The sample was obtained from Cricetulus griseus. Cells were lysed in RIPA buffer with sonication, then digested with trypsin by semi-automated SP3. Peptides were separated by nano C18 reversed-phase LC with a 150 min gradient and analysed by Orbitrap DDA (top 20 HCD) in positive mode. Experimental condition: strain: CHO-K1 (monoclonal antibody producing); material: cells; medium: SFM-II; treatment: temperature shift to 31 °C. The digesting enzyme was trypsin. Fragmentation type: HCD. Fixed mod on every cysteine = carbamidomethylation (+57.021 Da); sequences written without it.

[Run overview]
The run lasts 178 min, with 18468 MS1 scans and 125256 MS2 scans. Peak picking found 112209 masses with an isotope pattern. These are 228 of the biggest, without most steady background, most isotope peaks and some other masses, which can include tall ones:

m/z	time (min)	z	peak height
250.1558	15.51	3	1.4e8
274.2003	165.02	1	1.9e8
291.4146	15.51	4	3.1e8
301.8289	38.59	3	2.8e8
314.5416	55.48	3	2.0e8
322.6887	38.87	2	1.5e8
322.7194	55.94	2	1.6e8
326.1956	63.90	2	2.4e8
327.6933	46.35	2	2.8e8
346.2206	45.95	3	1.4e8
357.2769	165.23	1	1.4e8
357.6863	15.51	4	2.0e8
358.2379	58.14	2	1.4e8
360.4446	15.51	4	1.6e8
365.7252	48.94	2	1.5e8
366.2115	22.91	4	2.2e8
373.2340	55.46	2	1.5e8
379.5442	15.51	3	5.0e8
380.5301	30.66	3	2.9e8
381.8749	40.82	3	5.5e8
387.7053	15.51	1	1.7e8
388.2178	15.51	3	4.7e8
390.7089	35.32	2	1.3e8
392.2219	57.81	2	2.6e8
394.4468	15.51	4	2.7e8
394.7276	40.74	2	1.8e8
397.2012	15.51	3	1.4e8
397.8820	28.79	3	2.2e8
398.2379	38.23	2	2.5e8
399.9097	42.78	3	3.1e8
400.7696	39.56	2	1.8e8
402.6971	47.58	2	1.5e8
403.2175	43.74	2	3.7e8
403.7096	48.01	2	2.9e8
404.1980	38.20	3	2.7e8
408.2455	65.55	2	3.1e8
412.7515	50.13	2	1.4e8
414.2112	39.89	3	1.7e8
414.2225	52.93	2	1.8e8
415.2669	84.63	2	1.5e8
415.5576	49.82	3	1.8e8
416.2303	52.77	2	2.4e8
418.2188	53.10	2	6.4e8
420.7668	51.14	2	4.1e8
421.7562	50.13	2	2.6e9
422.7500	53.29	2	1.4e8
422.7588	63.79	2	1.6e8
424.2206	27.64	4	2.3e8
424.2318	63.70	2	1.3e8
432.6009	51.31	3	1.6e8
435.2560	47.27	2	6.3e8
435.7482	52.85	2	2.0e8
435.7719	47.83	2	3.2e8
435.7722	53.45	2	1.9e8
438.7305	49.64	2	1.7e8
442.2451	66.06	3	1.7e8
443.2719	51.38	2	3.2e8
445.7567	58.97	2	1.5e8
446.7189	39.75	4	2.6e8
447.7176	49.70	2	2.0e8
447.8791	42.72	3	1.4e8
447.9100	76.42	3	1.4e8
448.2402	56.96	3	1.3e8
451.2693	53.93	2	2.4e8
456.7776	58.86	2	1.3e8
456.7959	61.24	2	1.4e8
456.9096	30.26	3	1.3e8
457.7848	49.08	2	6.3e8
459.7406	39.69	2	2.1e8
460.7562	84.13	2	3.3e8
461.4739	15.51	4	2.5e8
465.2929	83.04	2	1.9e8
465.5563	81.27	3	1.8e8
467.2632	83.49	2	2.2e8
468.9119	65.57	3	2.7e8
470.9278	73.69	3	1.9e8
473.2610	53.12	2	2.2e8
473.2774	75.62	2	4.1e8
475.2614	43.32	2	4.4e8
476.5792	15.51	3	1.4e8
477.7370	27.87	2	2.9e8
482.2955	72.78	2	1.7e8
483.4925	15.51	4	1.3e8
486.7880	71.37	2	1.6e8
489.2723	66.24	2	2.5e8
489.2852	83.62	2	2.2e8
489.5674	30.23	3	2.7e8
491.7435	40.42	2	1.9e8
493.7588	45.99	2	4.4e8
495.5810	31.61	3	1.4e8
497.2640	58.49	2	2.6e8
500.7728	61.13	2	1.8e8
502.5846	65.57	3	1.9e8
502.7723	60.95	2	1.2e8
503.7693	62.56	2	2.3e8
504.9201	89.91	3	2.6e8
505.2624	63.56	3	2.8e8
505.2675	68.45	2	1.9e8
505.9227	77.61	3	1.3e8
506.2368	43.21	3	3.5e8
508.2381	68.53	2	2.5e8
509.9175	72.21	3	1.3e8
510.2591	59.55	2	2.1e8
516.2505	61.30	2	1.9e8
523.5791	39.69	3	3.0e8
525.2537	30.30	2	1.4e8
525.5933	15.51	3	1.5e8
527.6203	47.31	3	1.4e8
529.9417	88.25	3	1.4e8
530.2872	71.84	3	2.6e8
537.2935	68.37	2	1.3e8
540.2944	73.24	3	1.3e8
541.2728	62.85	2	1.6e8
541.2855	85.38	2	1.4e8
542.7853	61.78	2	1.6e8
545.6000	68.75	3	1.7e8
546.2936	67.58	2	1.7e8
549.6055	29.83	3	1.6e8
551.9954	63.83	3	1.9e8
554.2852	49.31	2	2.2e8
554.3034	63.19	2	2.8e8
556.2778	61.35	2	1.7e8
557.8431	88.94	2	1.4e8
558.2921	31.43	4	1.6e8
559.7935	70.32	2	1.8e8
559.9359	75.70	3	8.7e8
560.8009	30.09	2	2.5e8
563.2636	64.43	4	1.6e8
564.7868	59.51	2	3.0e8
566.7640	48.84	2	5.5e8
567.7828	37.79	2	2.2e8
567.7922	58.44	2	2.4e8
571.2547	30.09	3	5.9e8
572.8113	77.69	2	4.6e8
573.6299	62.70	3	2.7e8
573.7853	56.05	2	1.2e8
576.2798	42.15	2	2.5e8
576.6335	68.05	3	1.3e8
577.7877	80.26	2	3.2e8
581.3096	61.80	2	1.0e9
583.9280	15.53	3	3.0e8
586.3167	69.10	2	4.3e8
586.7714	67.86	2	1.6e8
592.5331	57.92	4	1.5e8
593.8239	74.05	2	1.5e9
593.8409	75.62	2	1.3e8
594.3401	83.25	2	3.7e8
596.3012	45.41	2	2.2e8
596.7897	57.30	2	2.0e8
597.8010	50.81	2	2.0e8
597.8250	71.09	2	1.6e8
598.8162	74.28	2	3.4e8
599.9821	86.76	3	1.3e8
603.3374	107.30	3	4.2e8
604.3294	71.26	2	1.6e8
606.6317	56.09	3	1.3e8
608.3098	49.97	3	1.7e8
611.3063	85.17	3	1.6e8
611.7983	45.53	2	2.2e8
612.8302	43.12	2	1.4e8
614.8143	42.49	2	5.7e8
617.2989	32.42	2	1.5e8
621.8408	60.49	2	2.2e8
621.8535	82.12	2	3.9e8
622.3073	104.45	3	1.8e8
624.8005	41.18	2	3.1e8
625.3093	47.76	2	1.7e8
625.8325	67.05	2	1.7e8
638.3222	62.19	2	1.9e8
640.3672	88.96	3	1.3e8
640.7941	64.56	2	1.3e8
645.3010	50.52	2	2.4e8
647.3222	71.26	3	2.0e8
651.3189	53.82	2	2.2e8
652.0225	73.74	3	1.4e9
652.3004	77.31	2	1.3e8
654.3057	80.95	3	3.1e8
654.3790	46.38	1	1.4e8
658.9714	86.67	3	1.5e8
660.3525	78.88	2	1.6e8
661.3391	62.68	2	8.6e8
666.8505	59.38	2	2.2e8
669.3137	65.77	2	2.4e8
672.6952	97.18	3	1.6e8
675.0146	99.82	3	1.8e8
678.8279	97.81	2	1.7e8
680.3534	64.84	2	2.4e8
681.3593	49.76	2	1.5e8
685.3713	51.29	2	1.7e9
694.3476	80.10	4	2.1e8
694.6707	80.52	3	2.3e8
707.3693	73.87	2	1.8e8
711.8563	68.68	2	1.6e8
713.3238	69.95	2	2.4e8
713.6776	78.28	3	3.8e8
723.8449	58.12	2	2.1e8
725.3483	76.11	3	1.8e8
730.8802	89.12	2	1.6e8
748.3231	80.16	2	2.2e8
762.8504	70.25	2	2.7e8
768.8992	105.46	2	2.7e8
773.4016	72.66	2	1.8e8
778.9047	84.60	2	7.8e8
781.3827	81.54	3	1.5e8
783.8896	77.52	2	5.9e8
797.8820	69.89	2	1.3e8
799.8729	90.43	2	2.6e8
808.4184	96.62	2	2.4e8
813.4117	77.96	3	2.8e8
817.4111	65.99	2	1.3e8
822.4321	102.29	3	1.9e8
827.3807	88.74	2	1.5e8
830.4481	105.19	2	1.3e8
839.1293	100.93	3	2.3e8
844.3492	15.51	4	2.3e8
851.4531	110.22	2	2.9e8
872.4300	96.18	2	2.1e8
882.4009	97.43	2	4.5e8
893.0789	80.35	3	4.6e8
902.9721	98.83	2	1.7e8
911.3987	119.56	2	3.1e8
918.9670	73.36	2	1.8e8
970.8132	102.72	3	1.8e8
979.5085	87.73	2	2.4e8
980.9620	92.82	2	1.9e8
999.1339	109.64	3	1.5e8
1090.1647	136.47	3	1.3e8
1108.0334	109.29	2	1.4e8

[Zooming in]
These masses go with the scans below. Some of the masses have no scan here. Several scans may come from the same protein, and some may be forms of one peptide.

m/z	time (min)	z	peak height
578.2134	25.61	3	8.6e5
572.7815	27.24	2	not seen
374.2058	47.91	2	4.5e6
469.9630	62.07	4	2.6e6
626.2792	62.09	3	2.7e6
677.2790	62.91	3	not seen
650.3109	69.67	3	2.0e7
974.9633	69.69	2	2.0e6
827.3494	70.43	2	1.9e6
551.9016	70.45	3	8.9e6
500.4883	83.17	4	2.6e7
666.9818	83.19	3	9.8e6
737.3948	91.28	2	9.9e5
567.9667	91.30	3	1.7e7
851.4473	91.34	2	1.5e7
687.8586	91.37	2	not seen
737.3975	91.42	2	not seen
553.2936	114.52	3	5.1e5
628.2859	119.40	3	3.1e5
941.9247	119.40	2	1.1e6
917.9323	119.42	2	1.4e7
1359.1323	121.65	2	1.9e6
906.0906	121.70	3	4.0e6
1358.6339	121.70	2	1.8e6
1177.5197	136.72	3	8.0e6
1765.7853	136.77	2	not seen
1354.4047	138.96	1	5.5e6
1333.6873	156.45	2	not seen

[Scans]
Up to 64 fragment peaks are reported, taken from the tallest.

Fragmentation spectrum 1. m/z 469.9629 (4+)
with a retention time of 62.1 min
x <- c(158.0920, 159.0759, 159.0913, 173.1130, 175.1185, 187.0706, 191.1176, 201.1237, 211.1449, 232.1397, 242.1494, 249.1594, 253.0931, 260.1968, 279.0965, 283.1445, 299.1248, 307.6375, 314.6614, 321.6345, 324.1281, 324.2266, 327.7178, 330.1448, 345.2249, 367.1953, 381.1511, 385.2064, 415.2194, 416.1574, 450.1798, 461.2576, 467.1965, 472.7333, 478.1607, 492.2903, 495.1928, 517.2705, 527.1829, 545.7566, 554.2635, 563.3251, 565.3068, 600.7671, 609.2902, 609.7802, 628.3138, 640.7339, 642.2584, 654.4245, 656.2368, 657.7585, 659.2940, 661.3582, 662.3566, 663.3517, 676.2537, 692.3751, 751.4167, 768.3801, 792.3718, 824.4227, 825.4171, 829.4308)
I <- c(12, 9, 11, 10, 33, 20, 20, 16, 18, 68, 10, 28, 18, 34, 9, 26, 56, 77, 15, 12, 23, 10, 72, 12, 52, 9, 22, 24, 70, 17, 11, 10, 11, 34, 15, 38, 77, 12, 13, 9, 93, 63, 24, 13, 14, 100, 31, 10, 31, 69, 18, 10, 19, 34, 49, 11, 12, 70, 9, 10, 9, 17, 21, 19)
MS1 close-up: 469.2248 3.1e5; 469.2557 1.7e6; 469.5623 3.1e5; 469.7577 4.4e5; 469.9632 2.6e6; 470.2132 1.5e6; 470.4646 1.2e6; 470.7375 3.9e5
Possible sequences:
#1 DAHGNFQYDHEAFLGR	99%
Protein: Reticulocalbin-3 (A0A8C2LGE9)
Peak assignments: y10-NH3^2 609.7802 | y9^2 554.2635 | b5 495.1928 | y7^2 415.2194 | y6 692.3751 | y2 232.1397 | y5 563.3251 | y3 345.2249 | y4 492.2903 | y8^2 472.7333 | y1 175.1185 | b6 642.2584 | b3 324.1281 | b4 381.1511 | b2 187.0706 | y7 829.4308 | int. DH 253.0931 | int. YDH 416.1574 | b5-NH3 478.1607 | y10-H2O^2 609.2902 | y1-NH3 158.0920 | b6^2 321.6345 | b8^2 467.1965 | y3^2 173.1130 | b11^2 657.7585 | y9-NH3^2 545.7566 | int. YD 279.0965 | a2 159.0759

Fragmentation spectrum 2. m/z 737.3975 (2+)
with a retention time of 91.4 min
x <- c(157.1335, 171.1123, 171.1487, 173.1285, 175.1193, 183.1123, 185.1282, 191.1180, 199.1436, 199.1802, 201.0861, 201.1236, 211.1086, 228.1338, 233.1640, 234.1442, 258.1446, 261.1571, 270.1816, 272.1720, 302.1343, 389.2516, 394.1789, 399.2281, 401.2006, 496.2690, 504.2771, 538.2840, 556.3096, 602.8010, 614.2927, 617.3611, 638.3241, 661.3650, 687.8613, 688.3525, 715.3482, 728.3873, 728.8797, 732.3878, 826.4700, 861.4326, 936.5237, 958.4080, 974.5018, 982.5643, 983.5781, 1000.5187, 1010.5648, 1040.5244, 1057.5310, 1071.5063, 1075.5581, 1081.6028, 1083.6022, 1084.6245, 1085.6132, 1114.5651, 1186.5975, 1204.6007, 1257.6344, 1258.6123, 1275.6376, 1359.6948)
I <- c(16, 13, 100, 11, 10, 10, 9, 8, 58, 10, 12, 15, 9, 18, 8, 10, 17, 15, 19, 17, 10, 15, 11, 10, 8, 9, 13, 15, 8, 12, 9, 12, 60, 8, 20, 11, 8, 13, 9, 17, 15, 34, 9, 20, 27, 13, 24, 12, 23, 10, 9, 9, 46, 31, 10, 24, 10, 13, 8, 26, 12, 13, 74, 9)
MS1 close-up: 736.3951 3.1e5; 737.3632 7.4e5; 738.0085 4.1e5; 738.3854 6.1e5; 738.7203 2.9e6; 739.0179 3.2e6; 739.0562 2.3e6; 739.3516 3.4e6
Possible sequences:
#1 VVAETLEDLDKNK	90%
Protein: Reticulocalbin-3 (A0A8C2LGE9)
Peak assignments: a2 171.1487 | y11 1275.6376 | y11^2 638.3241 | b2 199.1436 | y9 1075.5581 | y7 861.4326 | y8 974.5018 | y10 1204.6007 | y12^2 687.8613 | b3 270.1816 | y6 732.3878 | y2 261.1571 | y9^2 538.2840 | y3 389.2516 | y11-NH3 1258.6123 | prec-H2O^2 728.3873 | y4 504.2771 | int. VA 171.1123 | int. AE 201.0861 | y5 617.3611 | y10^2 602.8010 | y11-H2O 1257.6344 | b4 399.2281 | int. AET 302.1343 | prec-NH3^2 728.8797 | int. VAET 401.2006 | y10-H2O 1186.5975 | y6-NH3 715.3482

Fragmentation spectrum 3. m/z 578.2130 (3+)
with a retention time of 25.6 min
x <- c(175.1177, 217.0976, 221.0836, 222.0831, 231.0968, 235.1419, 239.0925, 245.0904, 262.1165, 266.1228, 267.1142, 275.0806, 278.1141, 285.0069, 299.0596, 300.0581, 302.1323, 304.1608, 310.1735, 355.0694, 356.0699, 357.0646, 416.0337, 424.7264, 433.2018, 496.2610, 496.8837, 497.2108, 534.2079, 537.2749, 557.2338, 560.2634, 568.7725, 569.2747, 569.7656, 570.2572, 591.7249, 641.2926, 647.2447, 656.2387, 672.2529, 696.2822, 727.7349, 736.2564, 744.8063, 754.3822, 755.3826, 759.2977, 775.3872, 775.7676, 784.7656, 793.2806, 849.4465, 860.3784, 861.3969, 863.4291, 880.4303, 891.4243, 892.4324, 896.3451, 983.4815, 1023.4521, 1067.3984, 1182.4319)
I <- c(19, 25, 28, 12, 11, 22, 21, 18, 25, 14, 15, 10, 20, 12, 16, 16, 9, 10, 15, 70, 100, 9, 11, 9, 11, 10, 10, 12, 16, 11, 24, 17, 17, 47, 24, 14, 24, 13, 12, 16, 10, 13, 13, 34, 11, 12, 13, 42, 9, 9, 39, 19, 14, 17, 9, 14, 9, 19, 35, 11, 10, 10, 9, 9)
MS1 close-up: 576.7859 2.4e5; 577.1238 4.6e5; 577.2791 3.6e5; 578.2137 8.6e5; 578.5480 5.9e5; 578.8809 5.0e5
Possible sequences:
#1 FNCEDNGHSDSCYK	99%
Protein: Cytochrome c oxidase assembly factor 7 (LOC100756398, G3GW05)
Peak assignments: y6 759.2977 | b13-H2O^2 784.7656 | y12^2 736.2564 | b2 262.1165 | y4 557.2338 | y10^2 591.7249 | y13^2 793.2806 | b2-NH3 245.0904 | y9^2 534.2079 | y11^2 656.2387 | y2 310.1735 | y12-NH3^2 727.7349 | y11-H2O^2 647.2447 | y7 896.3451 | y5 672.2529 | y10 1182.4319 | y9 1067.3984

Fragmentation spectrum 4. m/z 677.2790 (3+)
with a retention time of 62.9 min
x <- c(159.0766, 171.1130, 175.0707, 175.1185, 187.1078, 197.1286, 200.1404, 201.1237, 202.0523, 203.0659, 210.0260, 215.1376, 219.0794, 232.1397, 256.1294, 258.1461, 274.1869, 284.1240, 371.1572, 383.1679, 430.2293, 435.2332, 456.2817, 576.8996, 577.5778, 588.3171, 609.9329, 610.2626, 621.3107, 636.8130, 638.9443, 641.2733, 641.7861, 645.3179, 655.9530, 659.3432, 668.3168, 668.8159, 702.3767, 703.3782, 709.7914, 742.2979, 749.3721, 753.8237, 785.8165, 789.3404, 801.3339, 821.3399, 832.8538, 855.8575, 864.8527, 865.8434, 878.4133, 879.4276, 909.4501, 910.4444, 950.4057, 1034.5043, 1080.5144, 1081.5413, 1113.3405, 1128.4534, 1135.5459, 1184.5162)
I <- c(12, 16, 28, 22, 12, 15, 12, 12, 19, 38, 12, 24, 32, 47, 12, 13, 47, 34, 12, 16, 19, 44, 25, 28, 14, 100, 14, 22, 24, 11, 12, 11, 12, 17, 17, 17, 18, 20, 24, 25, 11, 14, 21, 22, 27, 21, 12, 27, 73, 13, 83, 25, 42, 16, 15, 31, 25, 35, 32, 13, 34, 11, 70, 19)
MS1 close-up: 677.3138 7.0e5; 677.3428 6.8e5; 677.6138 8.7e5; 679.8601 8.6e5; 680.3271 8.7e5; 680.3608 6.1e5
Possible sequences:
#1 DSVSAAW(+31.99)HTYDM(+15.99)DRDGR	85%
Protein: Reticulocalbin-3 (A0A8C2LGE9)
Peak assignments: y14^2 864.8527 | y14-CH4SO^2 832.8538 | y2 232.1397 | b2 203.0659 | b3-H2O 284.1240 | a2 175.0707 | y13^2 821.3399 | y12^2 785.8165 | y1 175.1185 | y12-CH4SO^2 753.8237 | y13-CH4SO^2 789.3404 | y6^2 383.1679 | int. VSA 258.1461 | b4-H2O 371.1572

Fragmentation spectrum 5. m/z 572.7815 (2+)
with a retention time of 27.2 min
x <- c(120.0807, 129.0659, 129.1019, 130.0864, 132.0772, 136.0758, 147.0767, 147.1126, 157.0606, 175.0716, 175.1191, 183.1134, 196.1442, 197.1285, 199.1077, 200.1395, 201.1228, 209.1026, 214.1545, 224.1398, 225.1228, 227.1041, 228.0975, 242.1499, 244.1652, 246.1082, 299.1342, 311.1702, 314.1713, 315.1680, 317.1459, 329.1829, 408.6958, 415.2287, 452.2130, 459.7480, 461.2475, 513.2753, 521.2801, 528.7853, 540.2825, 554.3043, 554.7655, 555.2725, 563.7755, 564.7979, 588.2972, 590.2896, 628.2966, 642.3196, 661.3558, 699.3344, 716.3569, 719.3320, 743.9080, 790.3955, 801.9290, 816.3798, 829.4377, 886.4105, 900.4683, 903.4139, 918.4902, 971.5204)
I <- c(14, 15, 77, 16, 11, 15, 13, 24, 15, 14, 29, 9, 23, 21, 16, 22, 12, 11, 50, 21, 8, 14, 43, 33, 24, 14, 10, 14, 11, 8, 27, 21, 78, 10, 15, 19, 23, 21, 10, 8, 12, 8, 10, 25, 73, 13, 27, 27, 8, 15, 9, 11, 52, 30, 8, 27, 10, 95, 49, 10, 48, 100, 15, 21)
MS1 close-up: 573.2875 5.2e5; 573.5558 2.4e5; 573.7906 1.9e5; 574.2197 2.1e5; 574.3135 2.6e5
Possible sequences:
#1 QLSPEESQAR	99%
Protein: Reticulocalbin-3 (A0A8C2LGE9)
Peak assignments: y8 903.4139 | y7 816.3798 | y7^2 408.6958 | prec-H2O^2 563.7755 | a2 214.1545 | b2 242.1499 | y6 719.3320 | y1 175.1191 | y5 590.2896 | b5 555.2725 | y4 461.2475 | b2-H2O 224.1398 | b3 329.1829 | int. PE-CO 199.1077 | y8^2 452.2130 | b3-H2O 311.1702 | int. PE 227.1041 | int. LS 201.1228 | int. LS-H2O 183.1134 | b2-NH3 225.1228

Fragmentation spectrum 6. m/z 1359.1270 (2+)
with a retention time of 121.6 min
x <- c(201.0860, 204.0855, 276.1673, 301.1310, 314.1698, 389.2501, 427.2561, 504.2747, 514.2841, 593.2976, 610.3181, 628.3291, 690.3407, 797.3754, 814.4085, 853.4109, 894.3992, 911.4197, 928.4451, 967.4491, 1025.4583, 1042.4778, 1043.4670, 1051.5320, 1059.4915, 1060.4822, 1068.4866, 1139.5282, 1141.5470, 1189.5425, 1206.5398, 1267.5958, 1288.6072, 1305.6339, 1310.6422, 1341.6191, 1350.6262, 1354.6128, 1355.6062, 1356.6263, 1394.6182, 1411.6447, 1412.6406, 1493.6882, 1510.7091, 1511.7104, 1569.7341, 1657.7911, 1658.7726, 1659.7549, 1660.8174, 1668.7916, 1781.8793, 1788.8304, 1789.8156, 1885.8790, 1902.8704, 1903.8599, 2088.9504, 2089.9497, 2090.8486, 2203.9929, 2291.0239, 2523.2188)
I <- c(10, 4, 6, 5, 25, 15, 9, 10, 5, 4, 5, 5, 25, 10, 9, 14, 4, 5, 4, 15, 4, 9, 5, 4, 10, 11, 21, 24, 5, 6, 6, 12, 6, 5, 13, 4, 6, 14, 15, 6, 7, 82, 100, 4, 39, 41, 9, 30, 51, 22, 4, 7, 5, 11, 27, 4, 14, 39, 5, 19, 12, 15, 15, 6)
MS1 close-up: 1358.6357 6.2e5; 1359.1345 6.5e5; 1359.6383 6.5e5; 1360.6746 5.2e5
Possible sequences:
#1 AEILSNWNMFVGSQATNYGEDLTR selected as M+1	35%
#2 AEILSNWNMFVGSQ(+0.98)ATNYGEDLTR	30%
Protein: Reticulocalbin-3 (A0A8C2LGE9), if the peptide is right
Peak assignments (best match): y13 iso1 1412.6406 | y13 1411.6447 | y14 iso1 1511.7104 | y14 1510.7091 | y17 iso1 1903.8599 | y15 1657.7911 | y6 690.3407 | b3 314.1698 | y10 1139.5282 | y9 1068.4866 | y18 iso1 2089.9497 | y8 967.4491 | y12 iso1 1355.6062 | y3 389.2501 | y7 853.4109 | y12 1354.6128 | y17 1902.8704 | y11 1267.5958 | y16 1788.8304 | y4 504.2747 | b2 201.0860 | b7-NH3 797.3754 | b9 1059.4915 | b7 814.4085 | b4 427.2561 | b9-NH3 1042.4778 | y13-NH3 1394.6182 | y2 276.1673 | b11-NH3 1288.6072 | b10-NH3 1189.5425 | b10 1206.5398 | b8-NH3 911.4197 | y18 2088.9504 | int. NW 301.1310 | b6-H2O 610.3181 | b11 1305.6339 | b6 628.3291 | b5 514.2841 | b8 928.4451 | y14-NH3 1493.6882

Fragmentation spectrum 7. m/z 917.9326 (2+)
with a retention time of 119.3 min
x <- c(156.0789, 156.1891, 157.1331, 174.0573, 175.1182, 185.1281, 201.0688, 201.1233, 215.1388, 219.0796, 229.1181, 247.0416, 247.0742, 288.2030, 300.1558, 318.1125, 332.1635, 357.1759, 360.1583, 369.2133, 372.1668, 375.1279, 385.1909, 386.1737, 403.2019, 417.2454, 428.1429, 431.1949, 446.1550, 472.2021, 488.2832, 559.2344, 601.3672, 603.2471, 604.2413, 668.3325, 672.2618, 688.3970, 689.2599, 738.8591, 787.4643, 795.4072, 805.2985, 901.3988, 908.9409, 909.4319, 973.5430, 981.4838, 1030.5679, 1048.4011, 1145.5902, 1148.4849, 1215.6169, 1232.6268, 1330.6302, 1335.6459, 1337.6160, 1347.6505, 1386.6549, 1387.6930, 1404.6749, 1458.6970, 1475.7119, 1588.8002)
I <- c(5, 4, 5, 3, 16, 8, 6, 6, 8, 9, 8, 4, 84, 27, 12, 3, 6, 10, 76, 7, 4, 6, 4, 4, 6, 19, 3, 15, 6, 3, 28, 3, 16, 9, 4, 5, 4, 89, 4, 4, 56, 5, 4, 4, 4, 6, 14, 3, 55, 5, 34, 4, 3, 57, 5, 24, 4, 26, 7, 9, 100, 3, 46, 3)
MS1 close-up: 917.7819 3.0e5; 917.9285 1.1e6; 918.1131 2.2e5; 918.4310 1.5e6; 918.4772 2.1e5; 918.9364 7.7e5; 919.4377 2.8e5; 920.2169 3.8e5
Possible sequences:
#1 MDLAGDSDGWVSLAELR	99%
Protein: Reticulocalbin-3 (A0A8C2LGE9)
Peak assignments: y13 1404.6749 | y6 688.3970 | b2 247.0742 | b3 360.1583 | y11 1232.6268 | y7 787.4643 | y9 1030.5679 | y14 1475.7119 | y10 1145.5902 | y4 488.2832 | y2 288.2030 | y12 1347.6505 | y3 417.2454 | y1 175.1182 | y5 601.3672 | b4 431.1949 | y8 973.5430 | int. DLA 300.1558 | int. DLAG 357.1759 | b6 603.2471 | a2 219.0796 | int. LA 185.1281 | int. DL 229.1181 | y13-H2O 1386.6549 | a4 403.2019 | int. SL 201.1233 | a3 332.1635 | y12-NH3 1330.6302 | b10 1048.4011 | int. LA-CO 157.1331 | b7-H2O 672.2618 | b8 805.2985 | y15 1588.8002 | y14-NH3 1458.6970

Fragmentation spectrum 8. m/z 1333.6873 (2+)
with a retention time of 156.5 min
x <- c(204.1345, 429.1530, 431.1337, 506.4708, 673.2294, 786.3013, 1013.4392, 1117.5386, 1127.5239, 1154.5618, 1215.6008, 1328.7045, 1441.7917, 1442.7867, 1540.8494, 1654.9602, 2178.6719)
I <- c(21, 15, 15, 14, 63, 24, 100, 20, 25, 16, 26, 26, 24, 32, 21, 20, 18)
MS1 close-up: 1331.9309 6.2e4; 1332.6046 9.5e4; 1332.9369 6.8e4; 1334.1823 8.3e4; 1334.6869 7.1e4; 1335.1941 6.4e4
Possible sequences:
#1 (+42.01)-AADEDELNLLVIIVDTNPIWWGK	90%
Protein: General transcription factor IIH subunit 3 (Gtf2h3, A0A8C2QJU0)
Peak assignments: b9 1013.4392 | b6 673.2294 | y12 iso1 1442.7867 | y11 1328.7045 | y10 1215.6008 | y12 1441.7917 | b7 786.3013 | y13 1540.8494 | y2 204.1345

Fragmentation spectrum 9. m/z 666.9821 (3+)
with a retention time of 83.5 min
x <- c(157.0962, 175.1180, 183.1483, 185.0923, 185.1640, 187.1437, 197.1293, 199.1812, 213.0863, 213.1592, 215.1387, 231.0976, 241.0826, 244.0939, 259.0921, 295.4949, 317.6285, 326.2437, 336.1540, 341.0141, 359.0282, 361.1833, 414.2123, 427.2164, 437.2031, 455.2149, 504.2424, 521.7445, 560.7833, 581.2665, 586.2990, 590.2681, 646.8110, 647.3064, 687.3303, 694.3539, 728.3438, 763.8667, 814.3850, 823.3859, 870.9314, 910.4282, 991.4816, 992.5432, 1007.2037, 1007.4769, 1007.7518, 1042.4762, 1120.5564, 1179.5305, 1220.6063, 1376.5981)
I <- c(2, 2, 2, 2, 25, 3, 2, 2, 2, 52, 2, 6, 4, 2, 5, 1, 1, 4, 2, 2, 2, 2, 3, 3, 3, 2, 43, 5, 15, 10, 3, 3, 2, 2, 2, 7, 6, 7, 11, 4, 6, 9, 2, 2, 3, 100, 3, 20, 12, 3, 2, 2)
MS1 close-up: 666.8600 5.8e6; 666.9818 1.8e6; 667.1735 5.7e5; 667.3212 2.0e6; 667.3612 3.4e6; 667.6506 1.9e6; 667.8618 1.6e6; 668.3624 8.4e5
Possible sequences:
#1 EELTAYLHPEEFPHMR	99%
Protein: Reticulocalbin-3 (A0A8C2LGE9)
Peak assignments: y8 1042.4762 | y13^2 814.3850 | y9-H2O^2 581.2665 | y12^2 763.8667 | y11^2 728.3438 | y14^2 870.9314 | a2 231.0976 | b2 259.0921 | y8^2 521.7445 | b2-H2O 241.0826 | y9^2 590.2681 | y9 1179.5305 | int. YLH 414.2123 | y5 687.3303 | b4-H2O 455.2149 | y10^2 646.8110 | y1 175.1180 | int. TAY 336.1540

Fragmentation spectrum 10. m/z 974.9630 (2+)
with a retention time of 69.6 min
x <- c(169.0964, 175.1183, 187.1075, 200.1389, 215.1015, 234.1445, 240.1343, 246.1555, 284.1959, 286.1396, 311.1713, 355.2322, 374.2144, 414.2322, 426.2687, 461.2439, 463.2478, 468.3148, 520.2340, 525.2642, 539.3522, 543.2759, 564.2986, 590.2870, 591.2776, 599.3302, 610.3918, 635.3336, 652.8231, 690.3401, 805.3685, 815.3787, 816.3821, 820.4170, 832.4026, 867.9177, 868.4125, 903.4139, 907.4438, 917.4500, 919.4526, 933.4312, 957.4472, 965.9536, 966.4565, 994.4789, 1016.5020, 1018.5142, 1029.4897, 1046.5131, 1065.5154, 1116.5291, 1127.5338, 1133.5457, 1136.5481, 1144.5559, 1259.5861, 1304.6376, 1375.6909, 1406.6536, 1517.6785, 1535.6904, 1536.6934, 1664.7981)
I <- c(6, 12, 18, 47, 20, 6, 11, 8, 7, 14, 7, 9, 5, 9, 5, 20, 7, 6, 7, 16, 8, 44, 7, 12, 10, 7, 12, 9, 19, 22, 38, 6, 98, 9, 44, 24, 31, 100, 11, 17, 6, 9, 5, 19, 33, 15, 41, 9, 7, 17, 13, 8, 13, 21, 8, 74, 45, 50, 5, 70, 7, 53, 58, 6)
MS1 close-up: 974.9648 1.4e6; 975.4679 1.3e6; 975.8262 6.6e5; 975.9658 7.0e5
Against scan 5, the neutral mass is about 804.36 Da heavier. Shared peaks include that scan's y1, y4, y5, y7 and y8. Moved by the same mass: that scan's b2 to 1046.5131 (b9 here), b3 to 1133.5457 (b10 here).
Possible sequences:
#1 DVAKEFDQLSPEESQAR	99%
Protein: Reticulocalbin-3 (A0A8C2LGE9)
Peak assignments: y8 903.4139 | y7 816.3821 | y10 1144.5559 | y12 1406.6536 | y13 iso1 1536.6934 | y13 1535.6904 | int. AK 200.1389 | y11 1259.5861 | y14^2 832.4026 | b5 543.2759 | y9 1016.5020 | b7 805.3685 | prec-NH3^2 966.4565 | y15^2 iso1 868.4125 | y15^2 867.9177 | b6 690.3401 | b10 1133.5457 | y4 461.2439 | b2 215.1015 | prec-H2O^2 965.9536 | a2 187.1075 | b9 1046.5131 | y16^2 917.4500 | b5-H2O 525.2642 | b3 286.1396 | y10-NH3 1127.5338 | y1 175.1183 | y5 590.2870 | b4 414.2322 | b8 933.4312 | a9 1018.5142 | b10-NH3 1116.5291 | y2 246.1555 | b9-NH3 1029.4897 | y13-H2O 1517.6785 | y3 374.2144

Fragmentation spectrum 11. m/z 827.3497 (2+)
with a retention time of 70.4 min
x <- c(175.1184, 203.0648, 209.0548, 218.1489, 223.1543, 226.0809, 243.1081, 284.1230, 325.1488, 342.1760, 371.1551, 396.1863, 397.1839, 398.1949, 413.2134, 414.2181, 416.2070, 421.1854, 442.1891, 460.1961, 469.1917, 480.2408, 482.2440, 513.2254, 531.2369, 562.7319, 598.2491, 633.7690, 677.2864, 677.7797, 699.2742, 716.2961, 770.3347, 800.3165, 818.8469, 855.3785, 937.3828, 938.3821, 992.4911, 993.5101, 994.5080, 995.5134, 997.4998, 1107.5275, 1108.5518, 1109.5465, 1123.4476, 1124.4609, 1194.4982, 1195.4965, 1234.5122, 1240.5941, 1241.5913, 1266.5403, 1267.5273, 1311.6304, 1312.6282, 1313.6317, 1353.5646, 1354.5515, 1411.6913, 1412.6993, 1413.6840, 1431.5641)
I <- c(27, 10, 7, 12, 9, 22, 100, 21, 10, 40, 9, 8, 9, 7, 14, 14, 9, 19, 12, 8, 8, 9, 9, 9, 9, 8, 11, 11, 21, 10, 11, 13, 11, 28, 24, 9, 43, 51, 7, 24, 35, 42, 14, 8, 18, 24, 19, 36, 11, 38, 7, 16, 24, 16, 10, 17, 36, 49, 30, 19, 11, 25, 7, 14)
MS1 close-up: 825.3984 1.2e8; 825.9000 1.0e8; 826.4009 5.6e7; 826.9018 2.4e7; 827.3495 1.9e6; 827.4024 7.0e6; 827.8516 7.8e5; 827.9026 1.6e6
Possible sequences:
#1 DSVSAAWHTYDMDR	99%
Protein: Reticulocalbin-3 (A0A8C2LGE9)
Peak assignments: y7 937.3828 | y6 800.3165 | y1 175.1184 | prec-NH3^2 818.8469 | b3-H2O 284.1230 | y8 1123.4476 | y3 421.1854 | b5-H2O 442.1891 | y5 699.2742 | y9 1194.4982 | b2 203.0648 | b4-H2O 371.1551 | b6 531.2369 | b6-H2O 513.2254 | y7^2 469.1917 | b5 460.1961

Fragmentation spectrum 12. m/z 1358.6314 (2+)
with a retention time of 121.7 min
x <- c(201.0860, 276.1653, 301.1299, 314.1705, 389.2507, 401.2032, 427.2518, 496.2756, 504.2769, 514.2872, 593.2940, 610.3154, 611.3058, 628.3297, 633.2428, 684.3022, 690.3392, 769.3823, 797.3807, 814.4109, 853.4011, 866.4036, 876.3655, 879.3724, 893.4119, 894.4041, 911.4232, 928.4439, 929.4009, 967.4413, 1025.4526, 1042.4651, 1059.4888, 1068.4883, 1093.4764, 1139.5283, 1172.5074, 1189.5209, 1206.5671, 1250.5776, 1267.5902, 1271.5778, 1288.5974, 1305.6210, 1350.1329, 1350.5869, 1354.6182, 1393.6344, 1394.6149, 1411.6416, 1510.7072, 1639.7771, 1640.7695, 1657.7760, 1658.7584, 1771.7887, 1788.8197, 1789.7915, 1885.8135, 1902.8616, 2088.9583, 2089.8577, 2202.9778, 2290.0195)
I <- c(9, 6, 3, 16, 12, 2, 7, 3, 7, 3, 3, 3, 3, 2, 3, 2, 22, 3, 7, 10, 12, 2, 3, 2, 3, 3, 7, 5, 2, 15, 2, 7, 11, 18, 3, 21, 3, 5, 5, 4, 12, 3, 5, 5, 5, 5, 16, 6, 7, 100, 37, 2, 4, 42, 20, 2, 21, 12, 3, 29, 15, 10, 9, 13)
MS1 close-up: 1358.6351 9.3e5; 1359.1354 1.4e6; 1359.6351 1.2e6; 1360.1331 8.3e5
Possible sequences:
#1 AEILSNWNMFVGSQATNYGEDLTR	99%
Protein: Reticulocalbin-3 (A0A8C2LGE9)
Peak assignments: y13 1411.6416 | y15 1657.7760 | y14 1510.7072 | y17 1902.8616 | y6 690.3392 | y16 1788.8197 | y10 1139.5283 | y9 1068.4883 | b3 314.1705 | y12 1354.6182 | y8 967.4413 | y18 2088.9583 | y20 2290.0195 | y3 389.2507 | y7 853.4011 | y11 1267.5902 | b9 1059.4888 | b7 814.4109 | y19 2202.9778 | b2 201.0860 | y13-NH3 1394.6149 | y4 504.2769 | b8-NH3 911.4232 | b9-NH3 1042.4651 | b4 427.2518 | b7-NH3 797.3807 | y13-H2O 1393.6344 | y2 276.1653 | b11-NH3 1288.5974 | b10-NH3 1189.5209 | b10 1206.5671 | b11 1305.6210 | b8 928.4439 | prec-NH3^2 1350.1329 | y11-NH3 1250.5776 | y15-NH3 1640.7695 | b6-H2O 610.3154 | y17-NH3 1885.8135 | y19-NH3^2 1093.4764 | b6-NH3 611.3058 | b5-H2O 496.2756 | int. NW 301.1299 | b5 514.2872 | y15-H2O 1639.7771 | b6 628.3297 | y16-NH3 1771.7887

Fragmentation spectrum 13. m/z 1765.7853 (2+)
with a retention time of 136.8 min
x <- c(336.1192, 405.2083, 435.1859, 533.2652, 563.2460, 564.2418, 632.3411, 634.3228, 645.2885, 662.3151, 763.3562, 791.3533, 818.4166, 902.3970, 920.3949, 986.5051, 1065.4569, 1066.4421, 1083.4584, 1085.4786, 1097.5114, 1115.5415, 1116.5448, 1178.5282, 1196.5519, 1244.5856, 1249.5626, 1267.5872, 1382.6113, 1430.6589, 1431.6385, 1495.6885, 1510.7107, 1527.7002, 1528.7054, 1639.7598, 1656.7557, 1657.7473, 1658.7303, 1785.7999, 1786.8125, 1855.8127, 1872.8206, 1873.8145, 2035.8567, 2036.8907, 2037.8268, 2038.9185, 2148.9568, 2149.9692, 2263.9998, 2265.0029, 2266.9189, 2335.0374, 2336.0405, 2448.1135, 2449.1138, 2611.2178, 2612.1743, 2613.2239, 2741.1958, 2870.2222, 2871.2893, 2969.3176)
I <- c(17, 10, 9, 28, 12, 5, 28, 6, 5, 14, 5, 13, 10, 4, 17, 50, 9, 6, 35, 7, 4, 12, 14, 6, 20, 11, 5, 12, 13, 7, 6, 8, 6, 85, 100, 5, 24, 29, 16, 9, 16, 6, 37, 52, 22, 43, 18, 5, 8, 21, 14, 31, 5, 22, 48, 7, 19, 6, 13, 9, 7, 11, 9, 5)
Possible sequences:
#1 DGYVQVEEYIADLYSEEPGEEEPAWVQTER	99%
Protein: Reticulocalbin-3 (A0A8C2LGE9)
Peak assignments: y13 iso1 1528.7054 | y13 1527.7002 | y16 iso1 1873.8145 | y8 986.5051 | y20 iso1 2336.0405 | y16 1872.8206 | b9 1083.4584 | y19 iso1 2265.0029 | y14 iso1 1657.7473 | y4 533.2652 | y5 632.3411 | y14 1656.7557 | y17 2035.8567 | y20 2335.0374 | b10 1196.5519 | y21 iso1 2449.1138 | b8 920.3949 | b3 336.1192 | b14 1658.7303 | y15 iso1 1786.8125 | b6 662.3151 | y9 iso1 1116.5448 | y19 2263.9998 | b7 791.3533 | b12 1382.6113 | b11 1267.5872 | b5 563.2460 | y9 1115.5415 | y10 1244.5856 | y3 405.2083 | y6 818.4166 | b4 435.1859 | y15 1785.7999 | b9-H2O 1065.4569 | y18 2148.9568 | b13 1495.6885 | y21 2448.1135 | y12 1430.6589 | b10-H2O 1178.5282 | y16-NH3 1855.8127 | a6 634.3228 | y22 2611.2178 | b9-NH3 1066.4421 | b6-NH3 645.2885 | b11-H2O 1249.5626 | a7 763.3562 | b8-H2O 902.3970

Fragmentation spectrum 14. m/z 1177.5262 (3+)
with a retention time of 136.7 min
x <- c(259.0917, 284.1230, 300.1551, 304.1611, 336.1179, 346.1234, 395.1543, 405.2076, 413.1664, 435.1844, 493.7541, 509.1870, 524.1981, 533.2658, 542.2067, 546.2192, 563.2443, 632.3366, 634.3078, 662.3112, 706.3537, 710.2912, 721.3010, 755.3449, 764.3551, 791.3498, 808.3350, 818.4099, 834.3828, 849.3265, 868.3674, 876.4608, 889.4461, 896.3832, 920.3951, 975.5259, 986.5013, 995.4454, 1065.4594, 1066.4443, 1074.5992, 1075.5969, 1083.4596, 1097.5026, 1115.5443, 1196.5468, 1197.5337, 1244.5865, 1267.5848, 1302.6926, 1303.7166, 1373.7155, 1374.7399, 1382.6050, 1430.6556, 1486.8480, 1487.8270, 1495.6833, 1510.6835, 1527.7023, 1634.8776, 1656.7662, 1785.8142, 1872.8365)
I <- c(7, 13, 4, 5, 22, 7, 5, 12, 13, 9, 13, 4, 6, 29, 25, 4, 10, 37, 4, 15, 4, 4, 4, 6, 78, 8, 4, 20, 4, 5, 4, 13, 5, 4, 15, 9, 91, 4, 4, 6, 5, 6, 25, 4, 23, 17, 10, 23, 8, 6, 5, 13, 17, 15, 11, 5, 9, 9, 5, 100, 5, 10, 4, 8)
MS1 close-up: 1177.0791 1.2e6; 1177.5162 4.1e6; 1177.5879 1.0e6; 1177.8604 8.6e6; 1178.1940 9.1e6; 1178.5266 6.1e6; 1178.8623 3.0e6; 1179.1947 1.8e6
Same neutral mass as scan 13, in a different charge state and at about the same time. Shared peaks include scan 13's y5, y6, y8, y9, y10, y12, y13 and y16.
Possible sequences:
#1 DGYVQVEEYIADLYSEEPGEEEPAWVQTER	99%
Protein: Reticulocalbin-3 (A0A8C2LGE9)
Peak assignments: y13 1527.7023 | y8 986.5013 | y13^2 764.3551 | y5 632.3366 | y4 533.2658 | int. PGEEE 542.2067 | b9 1083.4596 | y10 1244.5865 | y9 1115.5443 | b3 336.1179 | y6 818.4099 | b10 1196.5468 | b6 662.3112 | b8 920.3951 | b12 1382.6050 | int. EPG 284.1230 | int. EEPG 413.1664 | y8^2 493.7541 | y3 405.2076 | y12 1430.6556 | b5 563.2443 | b4 435.1844 | b13 1495.6833 | b11 1267.5848 | y16 1872.8365 | b7 791.3498 | int. SEE 346.1234 | int. EE 259.0917 | b9-NH3 1066.4443 | y13-H2O^2 755.3449 | y7 889.4461 | y2 304.1611 | y13-NH3 1510.6835 | int. IAD 300.1551 | b9-H2O 1065.4594 | b5-NH3 546.2192 | int. YSEE 509.1870

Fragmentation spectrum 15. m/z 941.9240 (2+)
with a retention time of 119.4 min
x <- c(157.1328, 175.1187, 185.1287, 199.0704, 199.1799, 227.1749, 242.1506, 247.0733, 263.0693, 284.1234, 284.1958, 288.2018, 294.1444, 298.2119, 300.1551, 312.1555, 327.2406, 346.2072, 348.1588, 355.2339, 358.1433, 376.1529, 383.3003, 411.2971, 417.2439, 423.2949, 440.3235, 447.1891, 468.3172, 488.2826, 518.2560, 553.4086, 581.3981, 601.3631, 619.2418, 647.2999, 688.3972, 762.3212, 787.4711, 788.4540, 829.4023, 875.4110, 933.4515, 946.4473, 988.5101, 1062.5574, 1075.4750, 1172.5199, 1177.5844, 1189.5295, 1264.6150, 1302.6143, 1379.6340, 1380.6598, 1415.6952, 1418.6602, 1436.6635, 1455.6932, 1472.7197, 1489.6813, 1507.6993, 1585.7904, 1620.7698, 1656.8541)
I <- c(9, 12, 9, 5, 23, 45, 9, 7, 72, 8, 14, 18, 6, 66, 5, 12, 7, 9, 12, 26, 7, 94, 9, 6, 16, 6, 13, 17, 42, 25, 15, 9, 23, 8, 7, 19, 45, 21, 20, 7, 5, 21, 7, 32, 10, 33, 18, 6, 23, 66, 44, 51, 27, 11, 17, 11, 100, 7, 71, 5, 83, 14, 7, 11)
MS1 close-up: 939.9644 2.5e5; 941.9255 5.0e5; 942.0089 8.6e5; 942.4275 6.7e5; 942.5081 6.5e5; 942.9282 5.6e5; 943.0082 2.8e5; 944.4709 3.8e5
Against scan 7, this peptide measures about 47.98 Da heavier. The peaks in common include that scan's y1, y2, y3, y4, y5, y6 and y7.
Possible sequences:
#1 M(+15.99)DLAGDSDGW(+31.99)VSLAELR	90%
Protein: Reticulocalbin-3 (A0A8C2LGE9)
Peak assignments: y13 1436.6635 | b3 376.1529 | y14 1507.6993 | b2 263.0693 | y6 688.3972 | y11 1264.6150 | y9 1062.5574 | y12 1379.6340 | y4 488.2826 | y10 1177.5844 | y7 787.4711 | y2 288.2018 | b4 447.1891 | y3 417.2439 | int. W(+31.99)VSL 518.2560 | b3-CH4SO 312.1555 | y1 175.1187 | a3 348.1588 | y13-H2O 1418.6602 | y8-NH3 988.5101 | int. LAG 242.1506 | int. LA-CO 157.1328 | int. LA 185.1287 | y5 601.3631 | b3-H2O 358.1433 | b6 619.2418 | y15 1620.7698 | b2-CH4SO 199.0704 | int. DLA 300.1551 | y14-H2O 1489.6813

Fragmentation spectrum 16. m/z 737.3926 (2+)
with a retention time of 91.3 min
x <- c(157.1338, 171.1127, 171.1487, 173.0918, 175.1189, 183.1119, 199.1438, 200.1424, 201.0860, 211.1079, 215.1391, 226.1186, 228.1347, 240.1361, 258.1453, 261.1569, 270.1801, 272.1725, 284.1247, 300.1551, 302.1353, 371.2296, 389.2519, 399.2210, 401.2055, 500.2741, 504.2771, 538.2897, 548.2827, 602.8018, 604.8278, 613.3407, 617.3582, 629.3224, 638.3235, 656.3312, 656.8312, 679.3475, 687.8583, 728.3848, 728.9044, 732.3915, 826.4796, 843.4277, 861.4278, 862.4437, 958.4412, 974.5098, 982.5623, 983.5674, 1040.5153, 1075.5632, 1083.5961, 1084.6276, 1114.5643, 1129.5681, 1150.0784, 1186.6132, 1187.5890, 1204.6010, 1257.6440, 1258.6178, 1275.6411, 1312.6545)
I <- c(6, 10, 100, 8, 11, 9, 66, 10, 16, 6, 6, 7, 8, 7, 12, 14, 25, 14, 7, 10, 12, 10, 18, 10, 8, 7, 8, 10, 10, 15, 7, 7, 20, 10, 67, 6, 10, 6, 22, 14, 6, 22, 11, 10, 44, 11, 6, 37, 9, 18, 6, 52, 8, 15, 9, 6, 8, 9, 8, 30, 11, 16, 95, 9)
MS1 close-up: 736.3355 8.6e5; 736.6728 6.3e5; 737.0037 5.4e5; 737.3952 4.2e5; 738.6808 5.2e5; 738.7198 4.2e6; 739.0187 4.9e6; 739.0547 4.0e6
Same precursor as scan 2 and at about the same time. Shared peaks include that scan's y8, y9, y9^2, y10, y10^2, y11, y11^2 and y12^2.
Possible sequences:
#1 VVAETLEDLDKNK	99%
Protein: Reticulocalbin-3 (A0A8C2LGE9)
Peak assignments: a2 171.1487 | y11 1275.6411 | y11^2 638.3235 | b2 199.1438 | y9 1075.5632 | y7 861.4278 | y8 974.5098 | y10 1204.6010 | b3 270.1801 | y6 732.3915 | y12^2 687.8583 | y5 617.3582 | y3 389.2519 | int. AE 201.0860 | y11-NH3 1258.6178 | y10^2 602.8018 | prec-H2O^2 728.3848 | y2 261.1569 | int. AET 302.1353 | y11-H2O 1257.6440 | int. VAE 300.1551 | b4 399.2210 | int. VA 171.1127 | a4 371.2296 | y11-H2O^2 629.3224 | y7-H2O 843.4277 | y9^2 538.2897 | y10-H2O 1186.6132 | y4 504.2771 | y10-NH3 1187.5890 | int. VAET 401.2055 | int. AE-CO 173.0918 | int. AET-H2O 284.1247 | b5 500.2741 | y12-NH3^2 679.3475 | int. TL 215.1391

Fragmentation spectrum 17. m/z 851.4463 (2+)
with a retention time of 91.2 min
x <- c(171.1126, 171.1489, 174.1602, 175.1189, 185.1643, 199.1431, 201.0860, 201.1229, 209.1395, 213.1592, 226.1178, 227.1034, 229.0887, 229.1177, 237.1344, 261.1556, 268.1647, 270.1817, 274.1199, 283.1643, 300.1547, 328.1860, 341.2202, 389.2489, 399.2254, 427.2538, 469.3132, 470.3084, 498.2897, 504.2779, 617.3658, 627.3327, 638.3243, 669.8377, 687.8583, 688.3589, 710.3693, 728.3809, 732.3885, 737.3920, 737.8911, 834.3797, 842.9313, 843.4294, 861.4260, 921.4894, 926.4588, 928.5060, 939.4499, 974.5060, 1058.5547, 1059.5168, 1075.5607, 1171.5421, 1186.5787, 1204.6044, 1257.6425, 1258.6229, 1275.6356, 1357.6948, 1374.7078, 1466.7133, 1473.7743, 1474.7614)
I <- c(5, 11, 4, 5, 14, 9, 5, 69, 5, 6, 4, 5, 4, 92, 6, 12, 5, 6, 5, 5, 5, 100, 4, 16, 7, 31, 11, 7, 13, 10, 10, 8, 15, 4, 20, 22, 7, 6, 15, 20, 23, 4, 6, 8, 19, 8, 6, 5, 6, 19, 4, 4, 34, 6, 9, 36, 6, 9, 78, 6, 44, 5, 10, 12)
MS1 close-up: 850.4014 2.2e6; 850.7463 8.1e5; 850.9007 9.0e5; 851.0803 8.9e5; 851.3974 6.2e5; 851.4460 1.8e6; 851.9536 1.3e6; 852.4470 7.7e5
Relative to scan 2, this peptide measures about 228.10 Da heavier. The peaks in common include that scan's y6, y7, y8, y9, y10, y11, y11^2 and y12^2. Shifted by that mass: scan 2's b3 to 498.2897 (b5 here), b4 to 627.3327 (b6 here).
Possible sequences:
#1 DIVVAETLEDLDKNK	99%
Protein: Reticulocalbin-3 (A0A8C2LGE9)
Peak assignments: b3 328.1860 | b2 229.1177 | y11 1275.6356 | a2 201.1229 | y12 1374.7078 | y10 1204.6044 | y9 1075.5607 | b4 427.2538 | y13^2 iso1 737.8911 | y12^2 iso1 688.3589 | y13^2 737.3920 | y12^2 687.8583 | y7 861.4260 | y8 974.5060 | y3 389.2489 | y6 732.3885 | y11^2 638.3243 | int. IV-CO 185.1643 | b5 498.2897 | y2 261.1556 | int. VV-CO 171.1489 | y5 617.3658 | y13 1473.7743 | y4 504.2779 | y11-NH3 1258.6229 | int. VV 199.1431 | b6 627.3327 | prec-NH3^2 iso1 843.4294 | b7-H2O 710.3693 | int. VVAE 399.2254 | prec-NH3^2 842.9313 | int. VVA 270.1817 | b7 728.3809 | int. IV 213.1592 | int. VAE 300.1547 | int. AE 201.0860 | int. VA 171.1126

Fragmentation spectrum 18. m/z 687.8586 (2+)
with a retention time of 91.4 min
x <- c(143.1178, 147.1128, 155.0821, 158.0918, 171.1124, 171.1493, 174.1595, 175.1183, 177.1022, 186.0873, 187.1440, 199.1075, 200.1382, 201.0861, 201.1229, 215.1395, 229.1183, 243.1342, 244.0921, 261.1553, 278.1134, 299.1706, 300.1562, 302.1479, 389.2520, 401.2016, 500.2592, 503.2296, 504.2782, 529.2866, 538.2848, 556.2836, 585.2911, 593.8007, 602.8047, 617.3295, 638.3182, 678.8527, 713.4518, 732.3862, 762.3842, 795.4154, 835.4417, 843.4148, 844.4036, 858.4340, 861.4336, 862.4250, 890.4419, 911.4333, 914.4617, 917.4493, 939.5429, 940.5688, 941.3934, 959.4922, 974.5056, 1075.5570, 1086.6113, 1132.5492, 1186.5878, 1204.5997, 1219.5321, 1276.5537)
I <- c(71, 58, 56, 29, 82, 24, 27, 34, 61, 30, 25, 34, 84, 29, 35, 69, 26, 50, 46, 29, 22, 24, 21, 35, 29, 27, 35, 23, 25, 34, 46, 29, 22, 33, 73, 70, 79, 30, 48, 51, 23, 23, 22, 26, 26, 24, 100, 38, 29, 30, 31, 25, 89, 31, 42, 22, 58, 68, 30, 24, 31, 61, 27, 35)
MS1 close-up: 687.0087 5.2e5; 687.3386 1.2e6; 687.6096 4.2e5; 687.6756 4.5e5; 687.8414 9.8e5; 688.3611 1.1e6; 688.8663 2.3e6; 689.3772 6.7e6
Against scan 16, the neutral mass is about 99.07 Da lighter. Recurring here: scan 16's y6, y7, y8, y9, y9^2, y10, y10^2 and y11^2. Moved by the same mass: scan 16's b3 to 171.1124 (b2 here), b4 to 300.1562 (b3 here), b5 to 401.2016 (b4 here).
Possible sequences:
#1 VAETLEDLDKNK	99%
Protein: Reticulocalbin-3 (A0A8C2LGE9)
Peak assignments: y7 861.4336 | b2 171.1124 | y11^2 638.3182 | y10^2 602.8047 | a2 143.1178 | int. TL 215.1395 | y9 1075.5570 | y10 1204.5997 | y8 974.5056 | y1 147.1128 | y6 732.3862 | int. LE 243.1342 | y9^2 538.2848 | int. DL-CO 201.1229 | y9-H2O^2 529.2866 | y10-H2O^2 593.8007 | y10-H2O 1186.5878 | prec-H2O^2 678.8527 | y3 389.2520 | y2 261.1553 | int. AE 201.0861 | b4 401.2016 | int. DL 229.1183 | y7-NH3 844.4036 | y7-H2O 843.4148 | int. TL-CO 187.1440 | y4 504.2782 | b3 300.1562

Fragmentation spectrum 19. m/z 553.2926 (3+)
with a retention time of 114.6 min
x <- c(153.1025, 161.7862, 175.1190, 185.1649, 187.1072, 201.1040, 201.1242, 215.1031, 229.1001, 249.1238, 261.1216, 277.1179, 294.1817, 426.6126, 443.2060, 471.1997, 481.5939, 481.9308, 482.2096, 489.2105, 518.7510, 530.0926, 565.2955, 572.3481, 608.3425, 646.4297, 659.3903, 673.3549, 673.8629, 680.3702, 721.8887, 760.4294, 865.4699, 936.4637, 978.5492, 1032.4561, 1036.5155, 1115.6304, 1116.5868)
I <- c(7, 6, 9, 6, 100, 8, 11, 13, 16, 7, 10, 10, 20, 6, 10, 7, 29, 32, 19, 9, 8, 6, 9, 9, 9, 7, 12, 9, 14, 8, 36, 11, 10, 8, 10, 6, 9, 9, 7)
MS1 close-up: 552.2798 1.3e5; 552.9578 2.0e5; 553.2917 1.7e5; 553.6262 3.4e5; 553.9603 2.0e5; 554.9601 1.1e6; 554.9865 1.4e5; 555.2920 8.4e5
Possible sequences:
#1 DVPMVHLDEITLFK selected as M+1	99%
Protein: Actin, cytoplasmic 1 (H671_4g12234, A0A069C7Y3)
Peak assignments: a2 187.1072 | y12^2 721.8887 | y12^3 iso1 481.9308 | y12^3 481.5939 | y2 294.1817 | int. PM 229.1001 | y11^2 iso1 673.8629 | b2 215.1031 | y8 978.5492 | y7 865.4699 | y9 1115.6304 | y11^2 673.3549 | b9^2 518.7510 | int. PM-CO 201.1040

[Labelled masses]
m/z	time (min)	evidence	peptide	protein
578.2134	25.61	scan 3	FNCEDNGHSDSCYK	Cytochrome c oxidase assembly factor 7 (G3GW05)
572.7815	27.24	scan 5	QLSPEESQAR	Reticulocalbin-3 (A0A8C2LGE9)
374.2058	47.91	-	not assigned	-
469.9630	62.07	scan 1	DAHGNFQYDHEAFLGR	Reticulocalbin-3 (A0A8C2LGE9)
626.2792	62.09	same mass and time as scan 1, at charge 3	DAHGNFQYDHEAFLGR	Reticulocalbin-3 (A0A8C2LGE9)
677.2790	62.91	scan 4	DSVSAAW(+31.99)HTYDM(+15.99)DRDGR	Reticulocalbin-3 (A0A8C2LGE9)
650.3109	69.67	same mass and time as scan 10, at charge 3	DVAKEFDQLSPEESQAR	Reticulocalbin-3 (A0A8C2LGE9)
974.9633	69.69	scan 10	DVAKEFDQLSPEESQAR	Reticulocalbin-3 (A0A8C2LGE9)
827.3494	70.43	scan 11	DSVSAAWHTYDMDR	Reticulocalbin-3 (A0A8C2LGE9)
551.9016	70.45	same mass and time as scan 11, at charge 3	DSVSAAWHTYDMDR	Reticulocalbin-3 (A0A8C2LGE9)
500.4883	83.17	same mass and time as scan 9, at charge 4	EELTAYLHPEEFPHMR	Reticulocalbin-3 (A0A8C2LGE9)
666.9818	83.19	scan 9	EELTAYLHPEEFPHMR	Reticulocalbin-3 (A0A8C2LGE9)
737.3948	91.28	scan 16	VVAETLEDLDKNK	Reticulocalbin-3 (A0A8C2LGE9)
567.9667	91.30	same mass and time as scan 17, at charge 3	DIVVAETLEDLDKNK	Reticulocalbin-3 (A0A8C2LGE9)
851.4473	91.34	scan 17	DIVVAETLEDLDKNK	Reticulocalbin-3 (A0A8C2LGE9)
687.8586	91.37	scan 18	VAETLEDLDKNK	Reticulocalbin-3 (A0A8C2LGE9)
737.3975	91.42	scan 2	VVAETLEDLDKNK	Reticulocalbin-3 (A0A8C2LGE9)
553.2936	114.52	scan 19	DVPMVHLDEITLFK selected as M+1	Actin, cytoplasmic 1 (A0A069C7Y3)
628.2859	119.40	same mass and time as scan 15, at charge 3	M(+15.99)DLAGDSDGW(+31.99)VSLAELR	Reticulocalbin-3 (A0A8C2LGE9)
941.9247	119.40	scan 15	M(+15.99)DLAGDSDGW(+31.99)VSLAELR	Reticulocalbin-3 (A0A8C2LGE9)
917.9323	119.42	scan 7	MDLAGDSDGWVSLAELR	Reticulocalbin-3 (A0A8C2LGE9)
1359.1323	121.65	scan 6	AEILSNWNMFVGSQATNYGEDLTR selected as M+1 (only a guess)	Reticulocalbin-3 (A0A8C2LGE9), if the peptide is right
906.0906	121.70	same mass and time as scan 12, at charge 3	AEILSNWNMFVGSQATNYGEDLTR	Reticulocalbin-3 (A0A8C2LGE9)
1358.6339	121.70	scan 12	AEILSNWNMFVGSQATNYGEDLTR	Reticulocalbin-3 (A0A8C2LGE9)
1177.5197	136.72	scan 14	DGYVQVEEYIADLYSEEPGEEEPAWVQTER	Reticulocalbin-3 (A0A8C2LGE9)
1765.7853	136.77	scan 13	DGYVQVEEYIADLYSEEPGEEEPAWVQTER	Reticulocalbin-3 (A0A8C2LGE9)
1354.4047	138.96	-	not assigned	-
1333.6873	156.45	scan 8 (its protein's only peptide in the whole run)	(+42.01)-AADEDELNLLVIIVDTNPIWWGK	Gtf2h3 (rests on one peptide)

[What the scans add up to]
- Scans 1, 2, 4, 5, 7, 9, 10, 11, 12, 13, 14, 15, 16, 17 and 18: 12 peptides of Reticulocalbin-3 (A0A8C2LGE9). These scans cover residues 47-79, 87-103, 116-132, 186-246 and 300-323 of its 328 residues. Scan 6 may belong here too.